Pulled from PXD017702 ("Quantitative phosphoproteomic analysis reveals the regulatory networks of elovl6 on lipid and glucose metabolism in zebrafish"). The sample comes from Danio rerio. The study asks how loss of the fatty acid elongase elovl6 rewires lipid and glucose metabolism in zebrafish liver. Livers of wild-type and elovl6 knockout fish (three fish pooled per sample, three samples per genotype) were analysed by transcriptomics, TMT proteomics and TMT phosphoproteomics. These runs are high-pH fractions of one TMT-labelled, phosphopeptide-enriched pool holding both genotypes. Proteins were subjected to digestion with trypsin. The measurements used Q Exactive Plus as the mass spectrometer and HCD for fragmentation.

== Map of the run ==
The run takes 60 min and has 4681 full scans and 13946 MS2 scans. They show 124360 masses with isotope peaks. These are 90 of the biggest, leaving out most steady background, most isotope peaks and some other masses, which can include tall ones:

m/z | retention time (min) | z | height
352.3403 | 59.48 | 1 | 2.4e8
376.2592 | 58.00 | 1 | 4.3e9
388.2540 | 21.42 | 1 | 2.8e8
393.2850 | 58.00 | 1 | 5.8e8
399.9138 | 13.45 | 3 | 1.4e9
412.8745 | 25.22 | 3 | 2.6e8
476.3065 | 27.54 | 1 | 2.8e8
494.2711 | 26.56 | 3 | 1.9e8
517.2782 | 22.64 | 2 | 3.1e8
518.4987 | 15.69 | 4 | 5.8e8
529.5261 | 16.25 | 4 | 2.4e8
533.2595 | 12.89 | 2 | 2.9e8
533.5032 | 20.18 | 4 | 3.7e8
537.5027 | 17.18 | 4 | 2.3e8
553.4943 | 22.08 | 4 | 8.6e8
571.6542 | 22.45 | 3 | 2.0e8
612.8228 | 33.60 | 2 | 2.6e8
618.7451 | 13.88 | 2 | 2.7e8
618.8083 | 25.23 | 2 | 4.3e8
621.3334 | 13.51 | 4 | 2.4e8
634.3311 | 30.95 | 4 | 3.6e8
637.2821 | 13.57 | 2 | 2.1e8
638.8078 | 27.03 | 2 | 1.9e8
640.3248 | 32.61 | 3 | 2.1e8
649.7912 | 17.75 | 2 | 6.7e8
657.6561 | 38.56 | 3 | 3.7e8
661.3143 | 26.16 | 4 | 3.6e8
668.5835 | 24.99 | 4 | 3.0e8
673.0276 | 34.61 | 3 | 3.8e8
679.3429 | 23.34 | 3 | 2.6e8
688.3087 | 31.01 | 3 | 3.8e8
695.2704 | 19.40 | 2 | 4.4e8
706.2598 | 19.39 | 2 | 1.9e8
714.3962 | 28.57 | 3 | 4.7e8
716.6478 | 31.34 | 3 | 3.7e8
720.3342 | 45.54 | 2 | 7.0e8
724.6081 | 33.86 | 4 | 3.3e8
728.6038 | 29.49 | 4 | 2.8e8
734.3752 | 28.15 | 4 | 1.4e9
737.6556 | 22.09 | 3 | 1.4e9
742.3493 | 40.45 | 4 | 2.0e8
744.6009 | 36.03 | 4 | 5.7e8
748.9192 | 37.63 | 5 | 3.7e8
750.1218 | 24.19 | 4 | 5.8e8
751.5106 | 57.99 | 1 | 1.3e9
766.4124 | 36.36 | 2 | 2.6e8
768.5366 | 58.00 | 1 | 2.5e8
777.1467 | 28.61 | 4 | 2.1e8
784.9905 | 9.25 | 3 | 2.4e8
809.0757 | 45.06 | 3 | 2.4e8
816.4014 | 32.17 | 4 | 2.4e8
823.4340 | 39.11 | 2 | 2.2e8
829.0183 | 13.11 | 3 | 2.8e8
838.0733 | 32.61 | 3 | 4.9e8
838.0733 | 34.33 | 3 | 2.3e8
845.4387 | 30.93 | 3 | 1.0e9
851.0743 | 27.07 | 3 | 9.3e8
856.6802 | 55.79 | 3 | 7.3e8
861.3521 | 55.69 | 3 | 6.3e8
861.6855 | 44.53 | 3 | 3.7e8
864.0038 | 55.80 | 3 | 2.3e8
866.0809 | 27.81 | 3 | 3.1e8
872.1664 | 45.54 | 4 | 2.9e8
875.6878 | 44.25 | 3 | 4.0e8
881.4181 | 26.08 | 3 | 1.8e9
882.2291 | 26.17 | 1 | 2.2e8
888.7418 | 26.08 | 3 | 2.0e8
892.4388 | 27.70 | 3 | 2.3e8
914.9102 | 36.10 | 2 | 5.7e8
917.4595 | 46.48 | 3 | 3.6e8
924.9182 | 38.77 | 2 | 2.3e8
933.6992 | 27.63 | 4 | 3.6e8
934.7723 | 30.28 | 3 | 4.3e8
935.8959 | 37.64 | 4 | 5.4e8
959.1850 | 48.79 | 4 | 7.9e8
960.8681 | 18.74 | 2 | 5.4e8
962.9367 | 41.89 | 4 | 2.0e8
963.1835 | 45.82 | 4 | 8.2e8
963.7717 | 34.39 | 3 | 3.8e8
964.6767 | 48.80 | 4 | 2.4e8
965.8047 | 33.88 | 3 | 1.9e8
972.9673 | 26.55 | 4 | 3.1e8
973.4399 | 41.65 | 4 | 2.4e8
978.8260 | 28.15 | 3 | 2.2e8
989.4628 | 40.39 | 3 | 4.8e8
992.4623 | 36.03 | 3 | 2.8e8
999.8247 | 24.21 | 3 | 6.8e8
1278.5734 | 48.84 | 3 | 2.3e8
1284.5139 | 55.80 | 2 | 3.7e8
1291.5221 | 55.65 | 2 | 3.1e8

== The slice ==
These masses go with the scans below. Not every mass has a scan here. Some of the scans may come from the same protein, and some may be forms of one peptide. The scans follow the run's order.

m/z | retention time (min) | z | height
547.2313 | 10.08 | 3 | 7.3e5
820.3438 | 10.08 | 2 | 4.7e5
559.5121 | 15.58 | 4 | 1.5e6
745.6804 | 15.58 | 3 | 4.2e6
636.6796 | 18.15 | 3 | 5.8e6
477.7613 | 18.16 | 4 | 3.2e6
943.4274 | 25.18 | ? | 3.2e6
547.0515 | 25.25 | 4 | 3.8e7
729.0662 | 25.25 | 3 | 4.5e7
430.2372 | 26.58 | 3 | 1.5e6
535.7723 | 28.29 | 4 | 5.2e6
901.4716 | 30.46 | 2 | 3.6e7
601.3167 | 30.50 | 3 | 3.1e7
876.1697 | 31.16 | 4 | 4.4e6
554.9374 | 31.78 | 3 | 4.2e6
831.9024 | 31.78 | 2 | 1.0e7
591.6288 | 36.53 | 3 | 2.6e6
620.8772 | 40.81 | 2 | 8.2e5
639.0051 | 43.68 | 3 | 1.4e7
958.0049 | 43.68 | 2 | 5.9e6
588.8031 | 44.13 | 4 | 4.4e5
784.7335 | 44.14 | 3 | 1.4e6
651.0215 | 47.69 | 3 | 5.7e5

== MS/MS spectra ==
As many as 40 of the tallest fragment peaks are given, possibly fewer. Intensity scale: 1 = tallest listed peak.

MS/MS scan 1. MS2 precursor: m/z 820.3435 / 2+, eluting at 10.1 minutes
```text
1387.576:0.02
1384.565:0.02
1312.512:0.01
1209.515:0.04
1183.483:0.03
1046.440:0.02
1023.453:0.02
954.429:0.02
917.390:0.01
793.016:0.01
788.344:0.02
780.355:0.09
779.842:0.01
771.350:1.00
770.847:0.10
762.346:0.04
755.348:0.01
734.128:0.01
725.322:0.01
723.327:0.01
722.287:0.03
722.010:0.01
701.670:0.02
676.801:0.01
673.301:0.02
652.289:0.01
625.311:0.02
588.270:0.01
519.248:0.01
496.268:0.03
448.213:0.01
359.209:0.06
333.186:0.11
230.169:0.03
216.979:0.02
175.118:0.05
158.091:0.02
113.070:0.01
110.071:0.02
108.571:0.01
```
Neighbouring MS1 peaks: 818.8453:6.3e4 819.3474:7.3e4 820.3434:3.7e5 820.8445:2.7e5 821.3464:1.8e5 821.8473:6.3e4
Peptide: (+229.16)-EHEEAES(+79.97)ADASR
Assignment confidence: high
Alternatives: none in contention
Source protein: Solute carrier family 12 member 4 (slc12a4, F1QBW2)
Peaks accounted for: y1 at 175.118; y3 at 333.186; y4 at 448.213; y5 at 519.248; b1 at 359.209; b2 at 496.268; b3 at 625.311; b6 at 954.429; y1-17 at 158.091; y6-98 at 588.270; y8-98 at 788.344; y9-98 at 917.390; y10-98 at 1046.440; y11-98 at 1183.483; b7-98 at 1023.453; b9-98 at 1209.515; p-98^2+ at 771.350; immonium H at 110.071; whole tag at 230.169

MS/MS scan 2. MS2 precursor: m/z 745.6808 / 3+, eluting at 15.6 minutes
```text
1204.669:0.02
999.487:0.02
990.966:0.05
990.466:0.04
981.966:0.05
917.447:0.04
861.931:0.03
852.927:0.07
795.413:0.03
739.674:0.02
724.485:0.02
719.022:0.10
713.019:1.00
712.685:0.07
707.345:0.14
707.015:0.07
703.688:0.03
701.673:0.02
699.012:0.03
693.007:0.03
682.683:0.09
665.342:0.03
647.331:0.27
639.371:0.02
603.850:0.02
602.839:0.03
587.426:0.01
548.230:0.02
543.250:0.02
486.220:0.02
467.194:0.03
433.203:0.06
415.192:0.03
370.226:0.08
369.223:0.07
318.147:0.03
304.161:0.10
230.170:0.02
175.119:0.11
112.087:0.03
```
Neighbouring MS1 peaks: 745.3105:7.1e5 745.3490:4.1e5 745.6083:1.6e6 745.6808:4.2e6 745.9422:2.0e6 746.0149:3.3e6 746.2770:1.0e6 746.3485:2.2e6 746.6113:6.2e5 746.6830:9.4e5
Peptide: (+229.16)-K(+229.16)GGPYQDRC(+57.02)S(+79.97)DEER
Assignment confidence: fairly high
Alternatives: none in contention
Source protein: Vasculin-like protein 1 (gpbp1l1, A0AC58JVC1)
Peaks accounted for: y1 at 175.119; y2 at 304.161; y3 at 433.203; y4 at 548.230; b1 at 587.426; b7 at 1204.669; b7^2+ at 602.839; y3-18 at 415.192; y7-98^2+ at 467.194; b10-98^2+ at 795.413; b11-98^2+ at 852.927; b12-98^2+ at 917.447; b13-98^2+ at 981.966; p-98^3+ at 713.019; p-18^3+ at 739.674; immonium R-17 at 112.087; whole tag at 230.170

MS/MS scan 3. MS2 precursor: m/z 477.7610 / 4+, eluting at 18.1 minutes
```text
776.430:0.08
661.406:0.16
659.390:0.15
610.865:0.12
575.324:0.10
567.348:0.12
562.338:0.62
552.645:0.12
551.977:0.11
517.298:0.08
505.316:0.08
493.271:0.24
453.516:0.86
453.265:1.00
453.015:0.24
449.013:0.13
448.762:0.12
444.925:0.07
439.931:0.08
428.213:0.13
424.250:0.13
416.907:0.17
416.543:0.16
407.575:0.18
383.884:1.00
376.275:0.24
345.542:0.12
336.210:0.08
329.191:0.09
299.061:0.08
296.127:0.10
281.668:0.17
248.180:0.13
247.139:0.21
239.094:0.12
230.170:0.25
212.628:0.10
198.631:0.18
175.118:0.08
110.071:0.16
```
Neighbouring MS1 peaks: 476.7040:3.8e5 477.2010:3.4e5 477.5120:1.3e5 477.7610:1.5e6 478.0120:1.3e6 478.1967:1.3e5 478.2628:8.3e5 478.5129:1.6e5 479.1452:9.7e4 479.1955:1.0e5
Peptide: (+229.16)-GHS(+79.97)PSK(+229.16)DVGEK(+229.16)
Assignment confidence: high
Alternatives: none in contention
Source protein: CD2-associated protein (cd2ap, F1R1N9)
Peaks accounted for: y1 at 376.275; y2 at 505.316; y3 at 562.338; y4 at 661.406; y5 at 776.430; y6^2+ at 567.348; y7^2+ at 610.865; y7^3+ at 407.575; y8^2+ at 659.390; y8^3+ at 439.931; b2 at 424.250; b2^2+ at 212.628; b3^2+ at 296.127; b7^3+ at 416.543; b3-98 at 493.271; b3-98^2+ at 247.139; b7-98^2+ at 575.324; p-98^4+ at 453.265; immonium H at 110.071; whole tag at 230.170; p-98^4+ isotope at 453.516

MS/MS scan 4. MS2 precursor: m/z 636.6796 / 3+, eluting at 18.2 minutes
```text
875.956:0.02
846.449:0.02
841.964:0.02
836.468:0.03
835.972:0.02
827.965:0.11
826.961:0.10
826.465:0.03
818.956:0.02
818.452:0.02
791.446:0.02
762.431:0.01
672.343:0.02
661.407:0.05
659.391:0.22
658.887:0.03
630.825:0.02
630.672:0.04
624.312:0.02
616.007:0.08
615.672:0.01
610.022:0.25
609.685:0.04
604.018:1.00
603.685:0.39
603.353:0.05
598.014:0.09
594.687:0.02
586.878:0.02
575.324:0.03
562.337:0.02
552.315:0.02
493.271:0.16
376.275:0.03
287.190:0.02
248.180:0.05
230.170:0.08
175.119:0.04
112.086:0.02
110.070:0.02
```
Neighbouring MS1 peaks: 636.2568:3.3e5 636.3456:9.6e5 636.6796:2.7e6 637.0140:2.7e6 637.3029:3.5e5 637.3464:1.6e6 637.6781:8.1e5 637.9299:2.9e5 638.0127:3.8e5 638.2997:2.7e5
Same neutral mass as scan 3, in a different charge state and at about the same time. Recurring here: scan 3's y1, y3, y4 and y8^2+.
Peptide: (+229.16)-GHS(+79.97)PSK(+229.16)DVGEK(+229.16)
Assignment confidence: high
Alternatives: none in contention
Source protein: CD2-associated protein (cd2ap, F1R1N9)
Peaks accounted for: y1 at 376.275; y3 at 562.337; y4 at 661.407; y8^2+ at 659.391; b1 at 287.190; b7^2+ at 624.312; y10-98^2+ at 762.431; b3-98 at 493.271; b7-98^2+ at 575.324; p-98^3+ at 604.018; p-18^3+ at 630.672; immonium H at 110.070; whole tag at 230.170

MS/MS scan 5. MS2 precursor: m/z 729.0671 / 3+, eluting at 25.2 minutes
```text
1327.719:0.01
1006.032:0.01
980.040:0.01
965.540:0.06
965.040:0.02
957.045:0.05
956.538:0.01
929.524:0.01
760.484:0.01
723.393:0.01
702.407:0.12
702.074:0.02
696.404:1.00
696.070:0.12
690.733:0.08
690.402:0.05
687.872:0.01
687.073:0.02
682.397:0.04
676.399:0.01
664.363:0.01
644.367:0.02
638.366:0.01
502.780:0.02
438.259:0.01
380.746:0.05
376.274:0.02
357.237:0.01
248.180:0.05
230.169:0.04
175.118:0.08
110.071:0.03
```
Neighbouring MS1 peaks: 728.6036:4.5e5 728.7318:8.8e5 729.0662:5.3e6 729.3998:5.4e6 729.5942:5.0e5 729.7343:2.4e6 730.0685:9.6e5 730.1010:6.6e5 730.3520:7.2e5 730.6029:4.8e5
Peptide: (+229.16)-K(+229.16)GS(+79.97)LQEEDLK(+229.16)DR
Assignment confidence: fairly high
Alternatives: none in contention
Source protein: PDZ domain-containing protein 8 (pdzd8, A0ACD6B5N0)
Peaks accounted for: y1 at 175.118; y4 at 760.484; y4^2+ at 380.746; y5^2+ at 438.259; y6^2+ at 502.780; y9^2+ at 687.872; b11^2+ at 1006.032; b3-98^2+ at 357.237; b8-98 at 1327.719; b8-98^2+ at 664.363; b11-98^2+ at 957.045; p-98^3+ at 696.404; p-17^3+ at 723.393; whole tag at 230.169

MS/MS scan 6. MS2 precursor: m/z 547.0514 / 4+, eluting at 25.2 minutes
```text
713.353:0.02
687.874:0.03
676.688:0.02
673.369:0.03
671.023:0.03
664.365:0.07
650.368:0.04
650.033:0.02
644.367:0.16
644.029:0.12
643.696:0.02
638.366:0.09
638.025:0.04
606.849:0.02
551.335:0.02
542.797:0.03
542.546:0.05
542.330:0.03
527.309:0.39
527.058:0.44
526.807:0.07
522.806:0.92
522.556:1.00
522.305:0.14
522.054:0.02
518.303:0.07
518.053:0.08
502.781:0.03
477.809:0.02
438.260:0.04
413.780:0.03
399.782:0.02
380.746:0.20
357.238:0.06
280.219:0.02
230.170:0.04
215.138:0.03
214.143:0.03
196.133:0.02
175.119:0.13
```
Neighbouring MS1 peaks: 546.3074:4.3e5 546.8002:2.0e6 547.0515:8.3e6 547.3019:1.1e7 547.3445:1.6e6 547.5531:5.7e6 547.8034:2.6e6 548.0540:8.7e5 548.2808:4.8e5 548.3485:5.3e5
Same neutral mass as scan 5, in a different charge state and at about the same time. Shared peaks include scan 5's y1, y4^2+, y5^2+, y6^2+ and y9^2+.
Peptide: (+229.16)-K(+229.16)GS(+79.97)LQEEDLK(+229.16)DR
Assignment confidence: high
Alternatives: none in contention
Source protein: PDZ domain-containing protein 8 (pdzd8, A0ACD6B5N0)
Peaks accounted for: y1 at 175.119; y4^2+ at 380.746; y5^2+ at 438.260; y6^2+ at 502.781; y9^2+ at 687.874; b8^2+ at 713.353; b11^3+ at 671.023; b3-98^2+ at 357.238; b4-98^2+ at 413.780; b5-98^2+ at 477.809; b6-98^2+ at 542.330; b7-98^2+ at 606.849; b8-98^2+ at 664.365; p-98^4+ at 522.556; p-18^4+ at 542.546; p-17^4+ at 542.797; whole tag at 230.170; p-98^4+ isotope at 522.806

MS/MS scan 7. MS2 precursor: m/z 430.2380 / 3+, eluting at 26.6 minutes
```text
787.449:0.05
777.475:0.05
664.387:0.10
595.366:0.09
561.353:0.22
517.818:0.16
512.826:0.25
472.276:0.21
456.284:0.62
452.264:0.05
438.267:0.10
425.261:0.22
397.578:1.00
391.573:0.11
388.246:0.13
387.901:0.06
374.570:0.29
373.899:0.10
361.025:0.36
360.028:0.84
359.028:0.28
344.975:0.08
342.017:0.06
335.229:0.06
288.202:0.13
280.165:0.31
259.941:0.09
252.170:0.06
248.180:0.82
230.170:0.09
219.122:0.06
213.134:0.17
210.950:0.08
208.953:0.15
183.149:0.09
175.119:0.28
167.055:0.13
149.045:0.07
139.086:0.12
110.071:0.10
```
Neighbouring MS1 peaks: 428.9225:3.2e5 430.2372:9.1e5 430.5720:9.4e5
Peptide: (+229.16)-SPLS(+79.97)GLHIR
Assignment confidence: low
Alternatives: (+229.16)-S(+79.97)PLSGLHIR (very low)
Source protein: Protein AF-10 isoform X1 (mllt10, A0A8M6YVP0)
Peaks accounted for (best match): y1 at 175.119; y2 at 288.202; y3 at 425.261; y3^2+ at 213.134; y5 at 595.366; y6-98 at 664.387; y7-98 at 777.475; b7-98^2+ at 452.264; p-98^3+ at 397.578; immonium H at 110.071; whole tag at 230.170

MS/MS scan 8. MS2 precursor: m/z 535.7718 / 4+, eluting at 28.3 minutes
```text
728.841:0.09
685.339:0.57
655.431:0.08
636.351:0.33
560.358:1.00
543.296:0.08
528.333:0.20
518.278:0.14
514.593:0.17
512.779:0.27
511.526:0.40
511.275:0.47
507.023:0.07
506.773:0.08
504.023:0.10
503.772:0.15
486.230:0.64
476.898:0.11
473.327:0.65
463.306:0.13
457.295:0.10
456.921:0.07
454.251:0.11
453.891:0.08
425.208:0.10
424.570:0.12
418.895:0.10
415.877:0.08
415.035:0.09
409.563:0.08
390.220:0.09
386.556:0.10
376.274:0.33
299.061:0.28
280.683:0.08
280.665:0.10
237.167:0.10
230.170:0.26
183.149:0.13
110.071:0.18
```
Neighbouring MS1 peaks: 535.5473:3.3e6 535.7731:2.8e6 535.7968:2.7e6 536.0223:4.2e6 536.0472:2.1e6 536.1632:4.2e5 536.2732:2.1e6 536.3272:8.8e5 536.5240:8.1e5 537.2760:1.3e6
Peptide: unassigned

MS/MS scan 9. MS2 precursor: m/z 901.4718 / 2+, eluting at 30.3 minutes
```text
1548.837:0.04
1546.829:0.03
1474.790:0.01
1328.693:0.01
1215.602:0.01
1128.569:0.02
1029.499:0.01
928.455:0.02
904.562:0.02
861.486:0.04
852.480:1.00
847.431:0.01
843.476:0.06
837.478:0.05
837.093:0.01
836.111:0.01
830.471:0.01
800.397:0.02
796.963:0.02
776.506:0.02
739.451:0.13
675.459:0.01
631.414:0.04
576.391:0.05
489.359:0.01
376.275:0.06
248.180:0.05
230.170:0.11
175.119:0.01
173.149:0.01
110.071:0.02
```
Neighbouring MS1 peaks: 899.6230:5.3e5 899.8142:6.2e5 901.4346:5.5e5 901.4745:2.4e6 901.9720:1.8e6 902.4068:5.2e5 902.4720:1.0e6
Peptide: (+42.01)-S(+79.97)DSEK(+229.16)QTVSLK(+229.16)
Assignment confidence: high
Alternatives: none in contention
Source protein: High mobility group AT-hook 1b (hmga1b, Q08BD1)
Peaks accounted for: y1 at 376.275; y2 at 489.359; y3 at 576.391; y4 at 675.459; y5 at 776.506; y6 at 904.562; y7^2+ at 631.414; y9^2+ at 739.451; y10^2+ at 796.963; b5-98 at 800.397; b6-98 at 928.455; b7-98 at 1029.499; b8-98 at 1128.569; b9-98 at 1215.602; b10-98 at 1328.693; p-98^2+ at 852.480; whole tag at 230.170

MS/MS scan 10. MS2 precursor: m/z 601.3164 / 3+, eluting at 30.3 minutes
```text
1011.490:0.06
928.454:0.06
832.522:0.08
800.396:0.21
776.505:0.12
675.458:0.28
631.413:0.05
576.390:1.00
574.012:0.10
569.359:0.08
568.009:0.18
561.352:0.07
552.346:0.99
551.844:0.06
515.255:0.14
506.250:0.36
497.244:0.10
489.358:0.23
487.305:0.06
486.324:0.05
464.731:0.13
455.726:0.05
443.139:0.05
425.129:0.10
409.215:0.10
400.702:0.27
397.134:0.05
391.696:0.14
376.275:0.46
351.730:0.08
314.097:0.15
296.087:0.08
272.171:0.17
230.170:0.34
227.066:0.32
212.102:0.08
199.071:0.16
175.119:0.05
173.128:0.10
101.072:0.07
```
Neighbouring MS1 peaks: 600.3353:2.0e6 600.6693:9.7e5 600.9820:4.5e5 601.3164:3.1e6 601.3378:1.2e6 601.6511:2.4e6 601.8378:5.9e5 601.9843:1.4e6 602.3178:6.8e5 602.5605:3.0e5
Same neutral mass as scan 9, in a different charge state and at about the same time. The peaks in common include that scan's y1, y2, y3, y4, y5 and y7^2+.
Peptide: (+42.01)-S(+79.97)DSEK(+229.16)QTVSLK(+229.16)
Assignment confidence: fairly high
Alternatives: (+42.01)-SDS(+79.97)EK(+229.16)QTVSLK(+229.16) (very low)
Source protein: High mobility group AT-hook 1b (hmga1b, Q08BD1)
Peaks accounted for (best match): y1 at 376.275; y2 at 489.358; y3 at 576.390; y4 at 675.458; y5 at 776.505; y7^2+ at 631.413; b2-98 at 227.066; b3-98 at 314.097; b4-98 at 443.139; b5-98 at 800.396; b5-98^2+ at 400.702; b6-98 at 928.454; b6-98^2+ at 464.731; b7-98^2+ at 515.255; internal K(+229.16)Q at 486.324; internal EK(+229.16) at 487.305; immonium Q at 101.072; whole tag at 230.170

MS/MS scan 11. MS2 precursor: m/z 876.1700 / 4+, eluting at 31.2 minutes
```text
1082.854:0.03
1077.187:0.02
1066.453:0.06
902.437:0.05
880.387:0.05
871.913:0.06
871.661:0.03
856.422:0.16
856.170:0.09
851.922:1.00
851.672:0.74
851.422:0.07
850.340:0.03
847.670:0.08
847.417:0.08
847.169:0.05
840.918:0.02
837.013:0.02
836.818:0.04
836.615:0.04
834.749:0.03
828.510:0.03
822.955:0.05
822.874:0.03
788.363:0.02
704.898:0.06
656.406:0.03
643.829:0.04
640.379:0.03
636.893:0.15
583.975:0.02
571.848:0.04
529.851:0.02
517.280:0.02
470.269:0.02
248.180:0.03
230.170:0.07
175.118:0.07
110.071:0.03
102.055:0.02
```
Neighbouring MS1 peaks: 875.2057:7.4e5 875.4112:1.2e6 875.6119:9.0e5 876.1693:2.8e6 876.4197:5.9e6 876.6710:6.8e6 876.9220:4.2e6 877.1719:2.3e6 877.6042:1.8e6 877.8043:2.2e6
Peptide: (+229.16)-GTEQQELRDC(+57.02)ES(+79.97)DQEDTGTK(+229.16)PASLLR
Assignment confidence: fairly high
Alternatives: none in contention
Source protein: Death-associated protein kinase 2 (si:dkey-240h12.4, A0A8M9PBF2)
Peaks accounted for: y1 at 175.118; y6 at 656.406; y10^2+ at 636.893; y13^2+ at 822.955; b3 at 517.280; b6 at 902.437; b9^2+ at 643.829; b11^2+ at 788.363; b12-98^2+ at 822.874; b13-98^2+ at 880.387; b16-98^2+ at 1066.453; p-98^4+ at 851.672; p-18^4+ at 871.661; p-17^4+ at 871.913; immonium E at 102.055; whole tag at 230.170; p-98^4+ isotope at 851.922

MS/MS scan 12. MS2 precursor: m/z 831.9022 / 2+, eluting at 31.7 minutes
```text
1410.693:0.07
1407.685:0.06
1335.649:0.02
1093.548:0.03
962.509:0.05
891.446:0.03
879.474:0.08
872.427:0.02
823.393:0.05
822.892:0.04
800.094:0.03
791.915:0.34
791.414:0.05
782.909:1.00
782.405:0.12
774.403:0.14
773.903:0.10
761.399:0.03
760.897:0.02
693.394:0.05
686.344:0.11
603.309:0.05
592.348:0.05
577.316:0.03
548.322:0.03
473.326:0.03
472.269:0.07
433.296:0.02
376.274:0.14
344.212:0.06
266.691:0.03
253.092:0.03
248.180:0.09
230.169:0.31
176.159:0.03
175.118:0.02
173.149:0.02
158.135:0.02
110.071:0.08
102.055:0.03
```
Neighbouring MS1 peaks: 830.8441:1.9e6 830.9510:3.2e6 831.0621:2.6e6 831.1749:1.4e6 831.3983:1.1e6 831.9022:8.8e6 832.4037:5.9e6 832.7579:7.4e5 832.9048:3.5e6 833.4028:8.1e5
Peptide: (+229.16)-NQMT(+79.97)WTSEK(+229.16)
Assignment confidence: high
Alternatives: none in contention
Source protein: Solute carrier family 12 member 4 (slc12a4, F1QBW2)
Peaks accounted for: y1 at 376.274; y3 at 592.348; y4 at 693.394; y5 at 879.474; b1 at 344.212; b2 at 472.269; b3 at 603.309; y6-98 at 962.509; y7-98 at 1093.548; b4-98 at 686.344; b5-98 at 872.427; p-98^2+ at 782.909; p-18^2+ at 822.892; immonium E at 102.055; whole tag at 230.169; p-18^2+ isotope at 823.393

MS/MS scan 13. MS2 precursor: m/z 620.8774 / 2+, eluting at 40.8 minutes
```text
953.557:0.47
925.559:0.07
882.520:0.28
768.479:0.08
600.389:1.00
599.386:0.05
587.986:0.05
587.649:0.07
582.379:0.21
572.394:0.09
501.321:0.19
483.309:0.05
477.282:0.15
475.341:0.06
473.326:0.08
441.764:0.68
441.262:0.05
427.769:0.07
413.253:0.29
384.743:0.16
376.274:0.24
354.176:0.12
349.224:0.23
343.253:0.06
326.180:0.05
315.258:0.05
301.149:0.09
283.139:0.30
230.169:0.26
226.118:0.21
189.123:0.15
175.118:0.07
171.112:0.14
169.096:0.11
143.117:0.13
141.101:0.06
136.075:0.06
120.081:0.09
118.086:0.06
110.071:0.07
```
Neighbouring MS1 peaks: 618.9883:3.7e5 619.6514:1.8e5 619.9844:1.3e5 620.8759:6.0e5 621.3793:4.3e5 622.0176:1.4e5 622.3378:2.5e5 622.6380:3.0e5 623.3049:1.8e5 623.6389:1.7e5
Peptide: (+229.16)-LASVPAGGAVAV
Assignment confidence: high
Alternatives: none in contention
Source protein: Large ribosomal subunit protein P2 (rplp2a, Q6PBJ9)
Peaks accounted for: y1 at 118.086; y2 at 189.123; b1 at 343.253; b3 at 501.321; b4 at 600.389; b6 at 768.479; b8 at 882.520; b9 at 953.557; y2-18 at 171.112; b3-18 at 483.309; b4-18 at 582.379; a1 at 315.258; a3 at 473.326; a4 at 572.394; a9 at 925.559; internal PA-28 at 141.101; internal PA at 169.096; internal PAG at 226.118; internal PAGG at 283.139; internal PAGGA at 354.176; whole tag at 230.169

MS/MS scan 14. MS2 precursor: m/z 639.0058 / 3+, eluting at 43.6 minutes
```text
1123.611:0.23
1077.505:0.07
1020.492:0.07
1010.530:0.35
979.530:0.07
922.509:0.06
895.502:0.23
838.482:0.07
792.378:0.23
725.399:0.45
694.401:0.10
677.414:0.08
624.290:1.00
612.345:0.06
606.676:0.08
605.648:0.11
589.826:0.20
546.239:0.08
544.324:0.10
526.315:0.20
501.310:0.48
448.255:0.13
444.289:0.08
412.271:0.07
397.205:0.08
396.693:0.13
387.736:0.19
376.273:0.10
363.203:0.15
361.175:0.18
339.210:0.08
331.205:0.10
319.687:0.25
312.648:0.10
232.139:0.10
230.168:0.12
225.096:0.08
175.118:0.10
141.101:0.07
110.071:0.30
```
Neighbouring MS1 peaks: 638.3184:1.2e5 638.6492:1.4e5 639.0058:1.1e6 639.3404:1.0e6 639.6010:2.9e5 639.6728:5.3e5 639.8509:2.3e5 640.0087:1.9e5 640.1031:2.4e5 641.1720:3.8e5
Peptide: (+229.16)-S(+79.97)LNPALDGLSHGLVGR
Assignment confidence: high
Alternatives: none in contention
Source protein: WD repeat-containing protein 47b isoform X1 (wdr47b, A0AC58IEV1)
Peaks accounted for: y1 at 175.118; y2 at 232.139; y3 at 331.205; y4 at 444.289; y5 at 501.310; y6^2+ at 319.687; y7 at 725.399; y7^2+ at 363.203; y8 at 838.482; y9 at 895.502; y9^2+ at 448.255; y10 at 1010.530; y11 at 1123.611; b3 at 624.290; b5 at 792.378; b7 at 1020.492; b8 at 1077.505; b2-98 at 412.271; b3-98 at 526.315; b5-98 at 694.401; b7-98 at 922.509; b8-98 at 979.530; internal SH at 225.096; internal PALD at 397.205; immonium H at 110.071; whole tag at 230.168

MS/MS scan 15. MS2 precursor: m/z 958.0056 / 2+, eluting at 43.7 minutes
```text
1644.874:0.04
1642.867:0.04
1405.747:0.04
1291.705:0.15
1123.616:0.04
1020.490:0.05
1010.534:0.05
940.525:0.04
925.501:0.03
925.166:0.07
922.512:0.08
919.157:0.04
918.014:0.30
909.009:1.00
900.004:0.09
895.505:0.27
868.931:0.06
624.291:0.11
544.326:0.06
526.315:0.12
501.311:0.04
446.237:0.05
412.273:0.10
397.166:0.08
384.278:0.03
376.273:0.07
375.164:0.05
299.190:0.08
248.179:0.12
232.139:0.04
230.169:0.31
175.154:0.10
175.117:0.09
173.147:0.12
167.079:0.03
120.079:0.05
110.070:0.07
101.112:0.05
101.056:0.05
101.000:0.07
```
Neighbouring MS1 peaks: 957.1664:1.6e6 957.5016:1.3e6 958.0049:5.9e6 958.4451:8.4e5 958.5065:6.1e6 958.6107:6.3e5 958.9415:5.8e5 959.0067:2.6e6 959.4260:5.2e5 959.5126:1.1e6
The same neutral mass as scan 14, at another charge and at about the same time. Recurring here: that scan's b3, b7, y1, y2, y5, y9, y10 and y11.
Peptide: (+229.16)-S(+79.97)LNPALDGLSHGLVGR
Assignment confidence: high
Alternatives: none in contention
Source protein: WD repeat-containing protein 47b isoform X1 (wdr47b, A0AC58IEV1)
Peaks accounted for: y1 at 175.117; y2 at 232.139; y5 at 501.311; y9 at 895.505; y10 at 1010.534; y11 at 1123.616; y13 at 1291.705; y14 at 1405.747; b1 at 397.166; b3 at 624.291; b7 at 1020.490; b2-98 at 412.273; b3-98 at 526.315; b7-98 at 922.512; p-98^2+ at 909.009; immonium H at 110.070; whole tag at 230.169

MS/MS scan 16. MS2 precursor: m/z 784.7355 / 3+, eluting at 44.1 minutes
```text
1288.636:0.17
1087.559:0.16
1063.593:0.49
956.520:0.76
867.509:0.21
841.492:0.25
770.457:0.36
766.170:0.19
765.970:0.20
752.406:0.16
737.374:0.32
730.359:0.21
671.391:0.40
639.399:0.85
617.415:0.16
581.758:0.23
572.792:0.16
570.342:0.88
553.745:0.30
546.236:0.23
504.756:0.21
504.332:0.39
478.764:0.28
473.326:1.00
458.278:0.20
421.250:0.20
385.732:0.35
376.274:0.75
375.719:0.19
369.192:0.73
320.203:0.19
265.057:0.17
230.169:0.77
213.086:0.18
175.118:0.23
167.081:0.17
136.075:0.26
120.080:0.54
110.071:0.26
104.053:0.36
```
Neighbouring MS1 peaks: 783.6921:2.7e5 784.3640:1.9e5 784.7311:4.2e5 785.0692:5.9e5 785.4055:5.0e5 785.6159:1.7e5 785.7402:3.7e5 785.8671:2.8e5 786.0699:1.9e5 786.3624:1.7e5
Peptide: (+229.16)-LAEQVADMGSGVVEPS(+79.97)PK(+229.16)
Assignment confidence: high
Alternatives: none in contention
Source protein: PDZ domain-containing protein 8 (pdzd8, A0ACD6B5N0)
Peaks accounted for: y1 at 376.274; y2 at 473.326; y4 at 737.374; y4^2+ at 369.192; b4 at 671.391; b5 at 770.457; b6 at 841.492; b7 at 956.520; b8 at 1087.559; b11 at 1288.636; y4-98 at 639.399; y4-98^2+ at 320.203; y6-98 at 867.509; internal PS(+79.97) at 265.057; immonium M at 104.053; whole tag at 230.169

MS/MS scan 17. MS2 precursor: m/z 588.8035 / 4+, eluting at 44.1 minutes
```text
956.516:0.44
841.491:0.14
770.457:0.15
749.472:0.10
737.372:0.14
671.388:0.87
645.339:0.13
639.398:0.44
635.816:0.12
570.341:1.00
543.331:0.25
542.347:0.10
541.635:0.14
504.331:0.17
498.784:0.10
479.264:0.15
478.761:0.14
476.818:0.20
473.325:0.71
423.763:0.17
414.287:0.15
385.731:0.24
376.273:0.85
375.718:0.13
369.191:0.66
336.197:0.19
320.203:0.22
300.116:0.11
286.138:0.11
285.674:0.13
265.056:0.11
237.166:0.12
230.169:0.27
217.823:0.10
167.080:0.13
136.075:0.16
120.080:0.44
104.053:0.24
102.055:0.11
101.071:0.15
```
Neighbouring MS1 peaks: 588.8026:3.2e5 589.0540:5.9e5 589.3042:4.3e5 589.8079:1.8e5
The same neutral mass as scan 16, in a different charge state and at about the same time. The peaks in common include scan 16's b4, b5, b6, b7, y1, y2, y4 and y4^2+.
Peptide: (+229.16)-LAEQVADMGSGVVEPS(+79.97)PK(+229.16)
Assignment confidence: high
Alternatives: none in contention
Source protein: PDZ domain-containing protein 8 (pdzd8, A0ACD6B5N0)
Peaks accounted for: y1 at 376.273; y2 at 473.325; y2^2+ at 237.166; y4 at 737.372; y4^2+ at 369.191; b2 at 414.287; b3 at 543.331; b4 at 671.388; b5 at 770.457; b6 at 841.491; b7 at 956.516; y3-98 at 542.347; y4-98 at 639.398; y4-98^2+ at 320.203; internal PS(+79.97) at 265.056; internal VAD at 286.138; immonium Q at 101.071; immonium E at 102.055; immonium M at 104.053; whole tag at 230.169

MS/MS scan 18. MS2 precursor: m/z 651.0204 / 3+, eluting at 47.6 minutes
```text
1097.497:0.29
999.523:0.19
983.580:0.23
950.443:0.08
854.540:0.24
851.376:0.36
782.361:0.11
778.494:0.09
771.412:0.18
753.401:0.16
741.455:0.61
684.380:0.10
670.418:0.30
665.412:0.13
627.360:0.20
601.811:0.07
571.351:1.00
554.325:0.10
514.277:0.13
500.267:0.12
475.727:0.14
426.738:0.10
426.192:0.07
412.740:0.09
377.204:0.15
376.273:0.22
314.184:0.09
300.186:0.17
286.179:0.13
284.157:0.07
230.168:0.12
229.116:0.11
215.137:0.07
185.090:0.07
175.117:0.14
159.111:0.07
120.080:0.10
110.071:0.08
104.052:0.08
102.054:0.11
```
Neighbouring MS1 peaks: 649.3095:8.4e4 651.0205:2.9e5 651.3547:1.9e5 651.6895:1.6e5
Peptide: (+229.16)-S(+79.97)QSIGSVEIAVPSVIR
Assignment confidence: low
Alternatives: (+229.16)-SQS(+79.97)IGSVEIAVPSVIR (low)
Source protein: Phosphatidylinositide phosphatase SAC2 (inpp5f, A8E7C5)
Peaks accounted for (best match): y1 at 175.117; y5 at 571.351; y5^2+ at 286.179; y6 at 670.418; y7 at 741.455; y8 at 854.540; y9 at 983.580; b5 at 782.361; b8 at 1097.497; y5-17 at 554.325; b3-98 at 514.277; b4-98 at 627.360; b5-98 at 684.380; b6-98 at 771.412; b6-18 at 851.376; b7-18 at 950.443; b8-98 at 999.523; internal PS at 185.090; internal VE at 229.116; internal VPS at 284.157; internal SVI at 300.186; immonium E at 102.054; whole tag at 230.168

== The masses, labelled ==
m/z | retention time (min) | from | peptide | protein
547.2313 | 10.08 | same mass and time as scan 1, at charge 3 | (+229.16)-EHEEAES(+79.97)ADASR | slc12a4
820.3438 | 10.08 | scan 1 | (+229.16)-EHEEAES(+79.97)ADASR | slc12a4
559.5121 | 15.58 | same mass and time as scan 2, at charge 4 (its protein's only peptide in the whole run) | (+229.16)-K(+229.16)GGPYQDRC(+57.02)S(+79.97)DEER | gpbp1l1 (rests on one peptide)
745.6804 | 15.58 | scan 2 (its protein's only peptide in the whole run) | (+229.16)-K(+229.16)GGPYQDRC(+57.02)S(+79.97)DEER | gpbp1l1 (rests on one peptide)
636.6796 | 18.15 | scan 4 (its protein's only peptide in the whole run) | (+229.16)-GHS(+79.97)PSK(+229.16)DVGEK(+229.16) | cd2ap (rests on one peptide)
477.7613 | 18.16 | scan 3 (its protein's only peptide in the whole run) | (+229.16)-GHS(+79.97)PSK(+229.16)DVGEK(+229.16) | cd2ap (rests on one peptide)
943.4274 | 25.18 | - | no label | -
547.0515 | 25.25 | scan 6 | (+229.16)-K(+229.16)GS(+79.97)LQEEDLK(+229.16)DR | pdzd8
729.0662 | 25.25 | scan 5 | (+229.16)-K(+229.16)GS(+79.97)LQEEDLK(+229.16)DR | pdzd8
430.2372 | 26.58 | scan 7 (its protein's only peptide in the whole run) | (+229.16)-SPLS(+79.97)GLHIR (site uncertain) | mllt10 (rests on one peptide)
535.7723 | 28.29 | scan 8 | no label | -
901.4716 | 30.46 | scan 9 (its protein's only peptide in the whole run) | (+42.01)-S(+79.97)DSEK(+229.16)QTVSLK(+229.16) | hmga1b (rests on one peptide)
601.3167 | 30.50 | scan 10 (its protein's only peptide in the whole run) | (+42.01)-S(+79.97)DSEK(+229.16)QTVSLK(+229.16) (site uncertain) | hmga1b (rests on one peptide)
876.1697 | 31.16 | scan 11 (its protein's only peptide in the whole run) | (+229.16)-GTEQQELRDC(+57.02)ES(+79.97)DQEDTGTK(+229.16)PASLLR | si:dkey-240h12.4 (rests on one peptide)
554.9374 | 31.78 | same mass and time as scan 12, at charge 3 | (+229.16)-NQMT(+79.97)WTSEK(+229.16) | slc12a4
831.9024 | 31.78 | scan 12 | (+229.16)-NQMT(+79.97)WTSEK(+229.16) | slc12a4
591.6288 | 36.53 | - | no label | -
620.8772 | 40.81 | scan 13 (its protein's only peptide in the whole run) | (+229.16)-LASVPAGGAVAV | rplp2a (rests on one peptide)
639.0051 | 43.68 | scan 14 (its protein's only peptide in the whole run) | (+229.16)-S(+79.97)LNPALDGLSHGLVGR | wdr47b (rests on one peptide)
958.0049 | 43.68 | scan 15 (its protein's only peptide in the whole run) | (+229.16)-S(+79.97)LNPALDGLSHGLVGR | wdr47b (rests on one peptide)
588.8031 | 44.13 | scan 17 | (+229.16)-LAEQVADMGSGVVEPS(+79.97)PK(+229.16) | pdzd8
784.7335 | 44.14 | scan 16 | (+229.16)-LAEQVADMGSGVVEPS(+79.97)PK(+229.16) | pdzd8
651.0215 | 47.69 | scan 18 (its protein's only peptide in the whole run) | (+229.16)-S(+79.97)QSIGSVEIAVPSVIR (site uncertain) | inpp5f (rests on one peptide)

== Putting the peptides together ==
- Scans 1 and 12: 2 peptides of Solute carrier family 12 member 4 (slc12a4, F1QBW2). These scans cover residues 107-118 and 990-998 of its 1095 residues.
- Scans 5, 6, 16 and 17: 2 peptides of PDZ domain-containing protein 8 (pdzd8, A0ACD6B5N0). These scans cover residues 837-848 and 971-988 of its 1180 residues.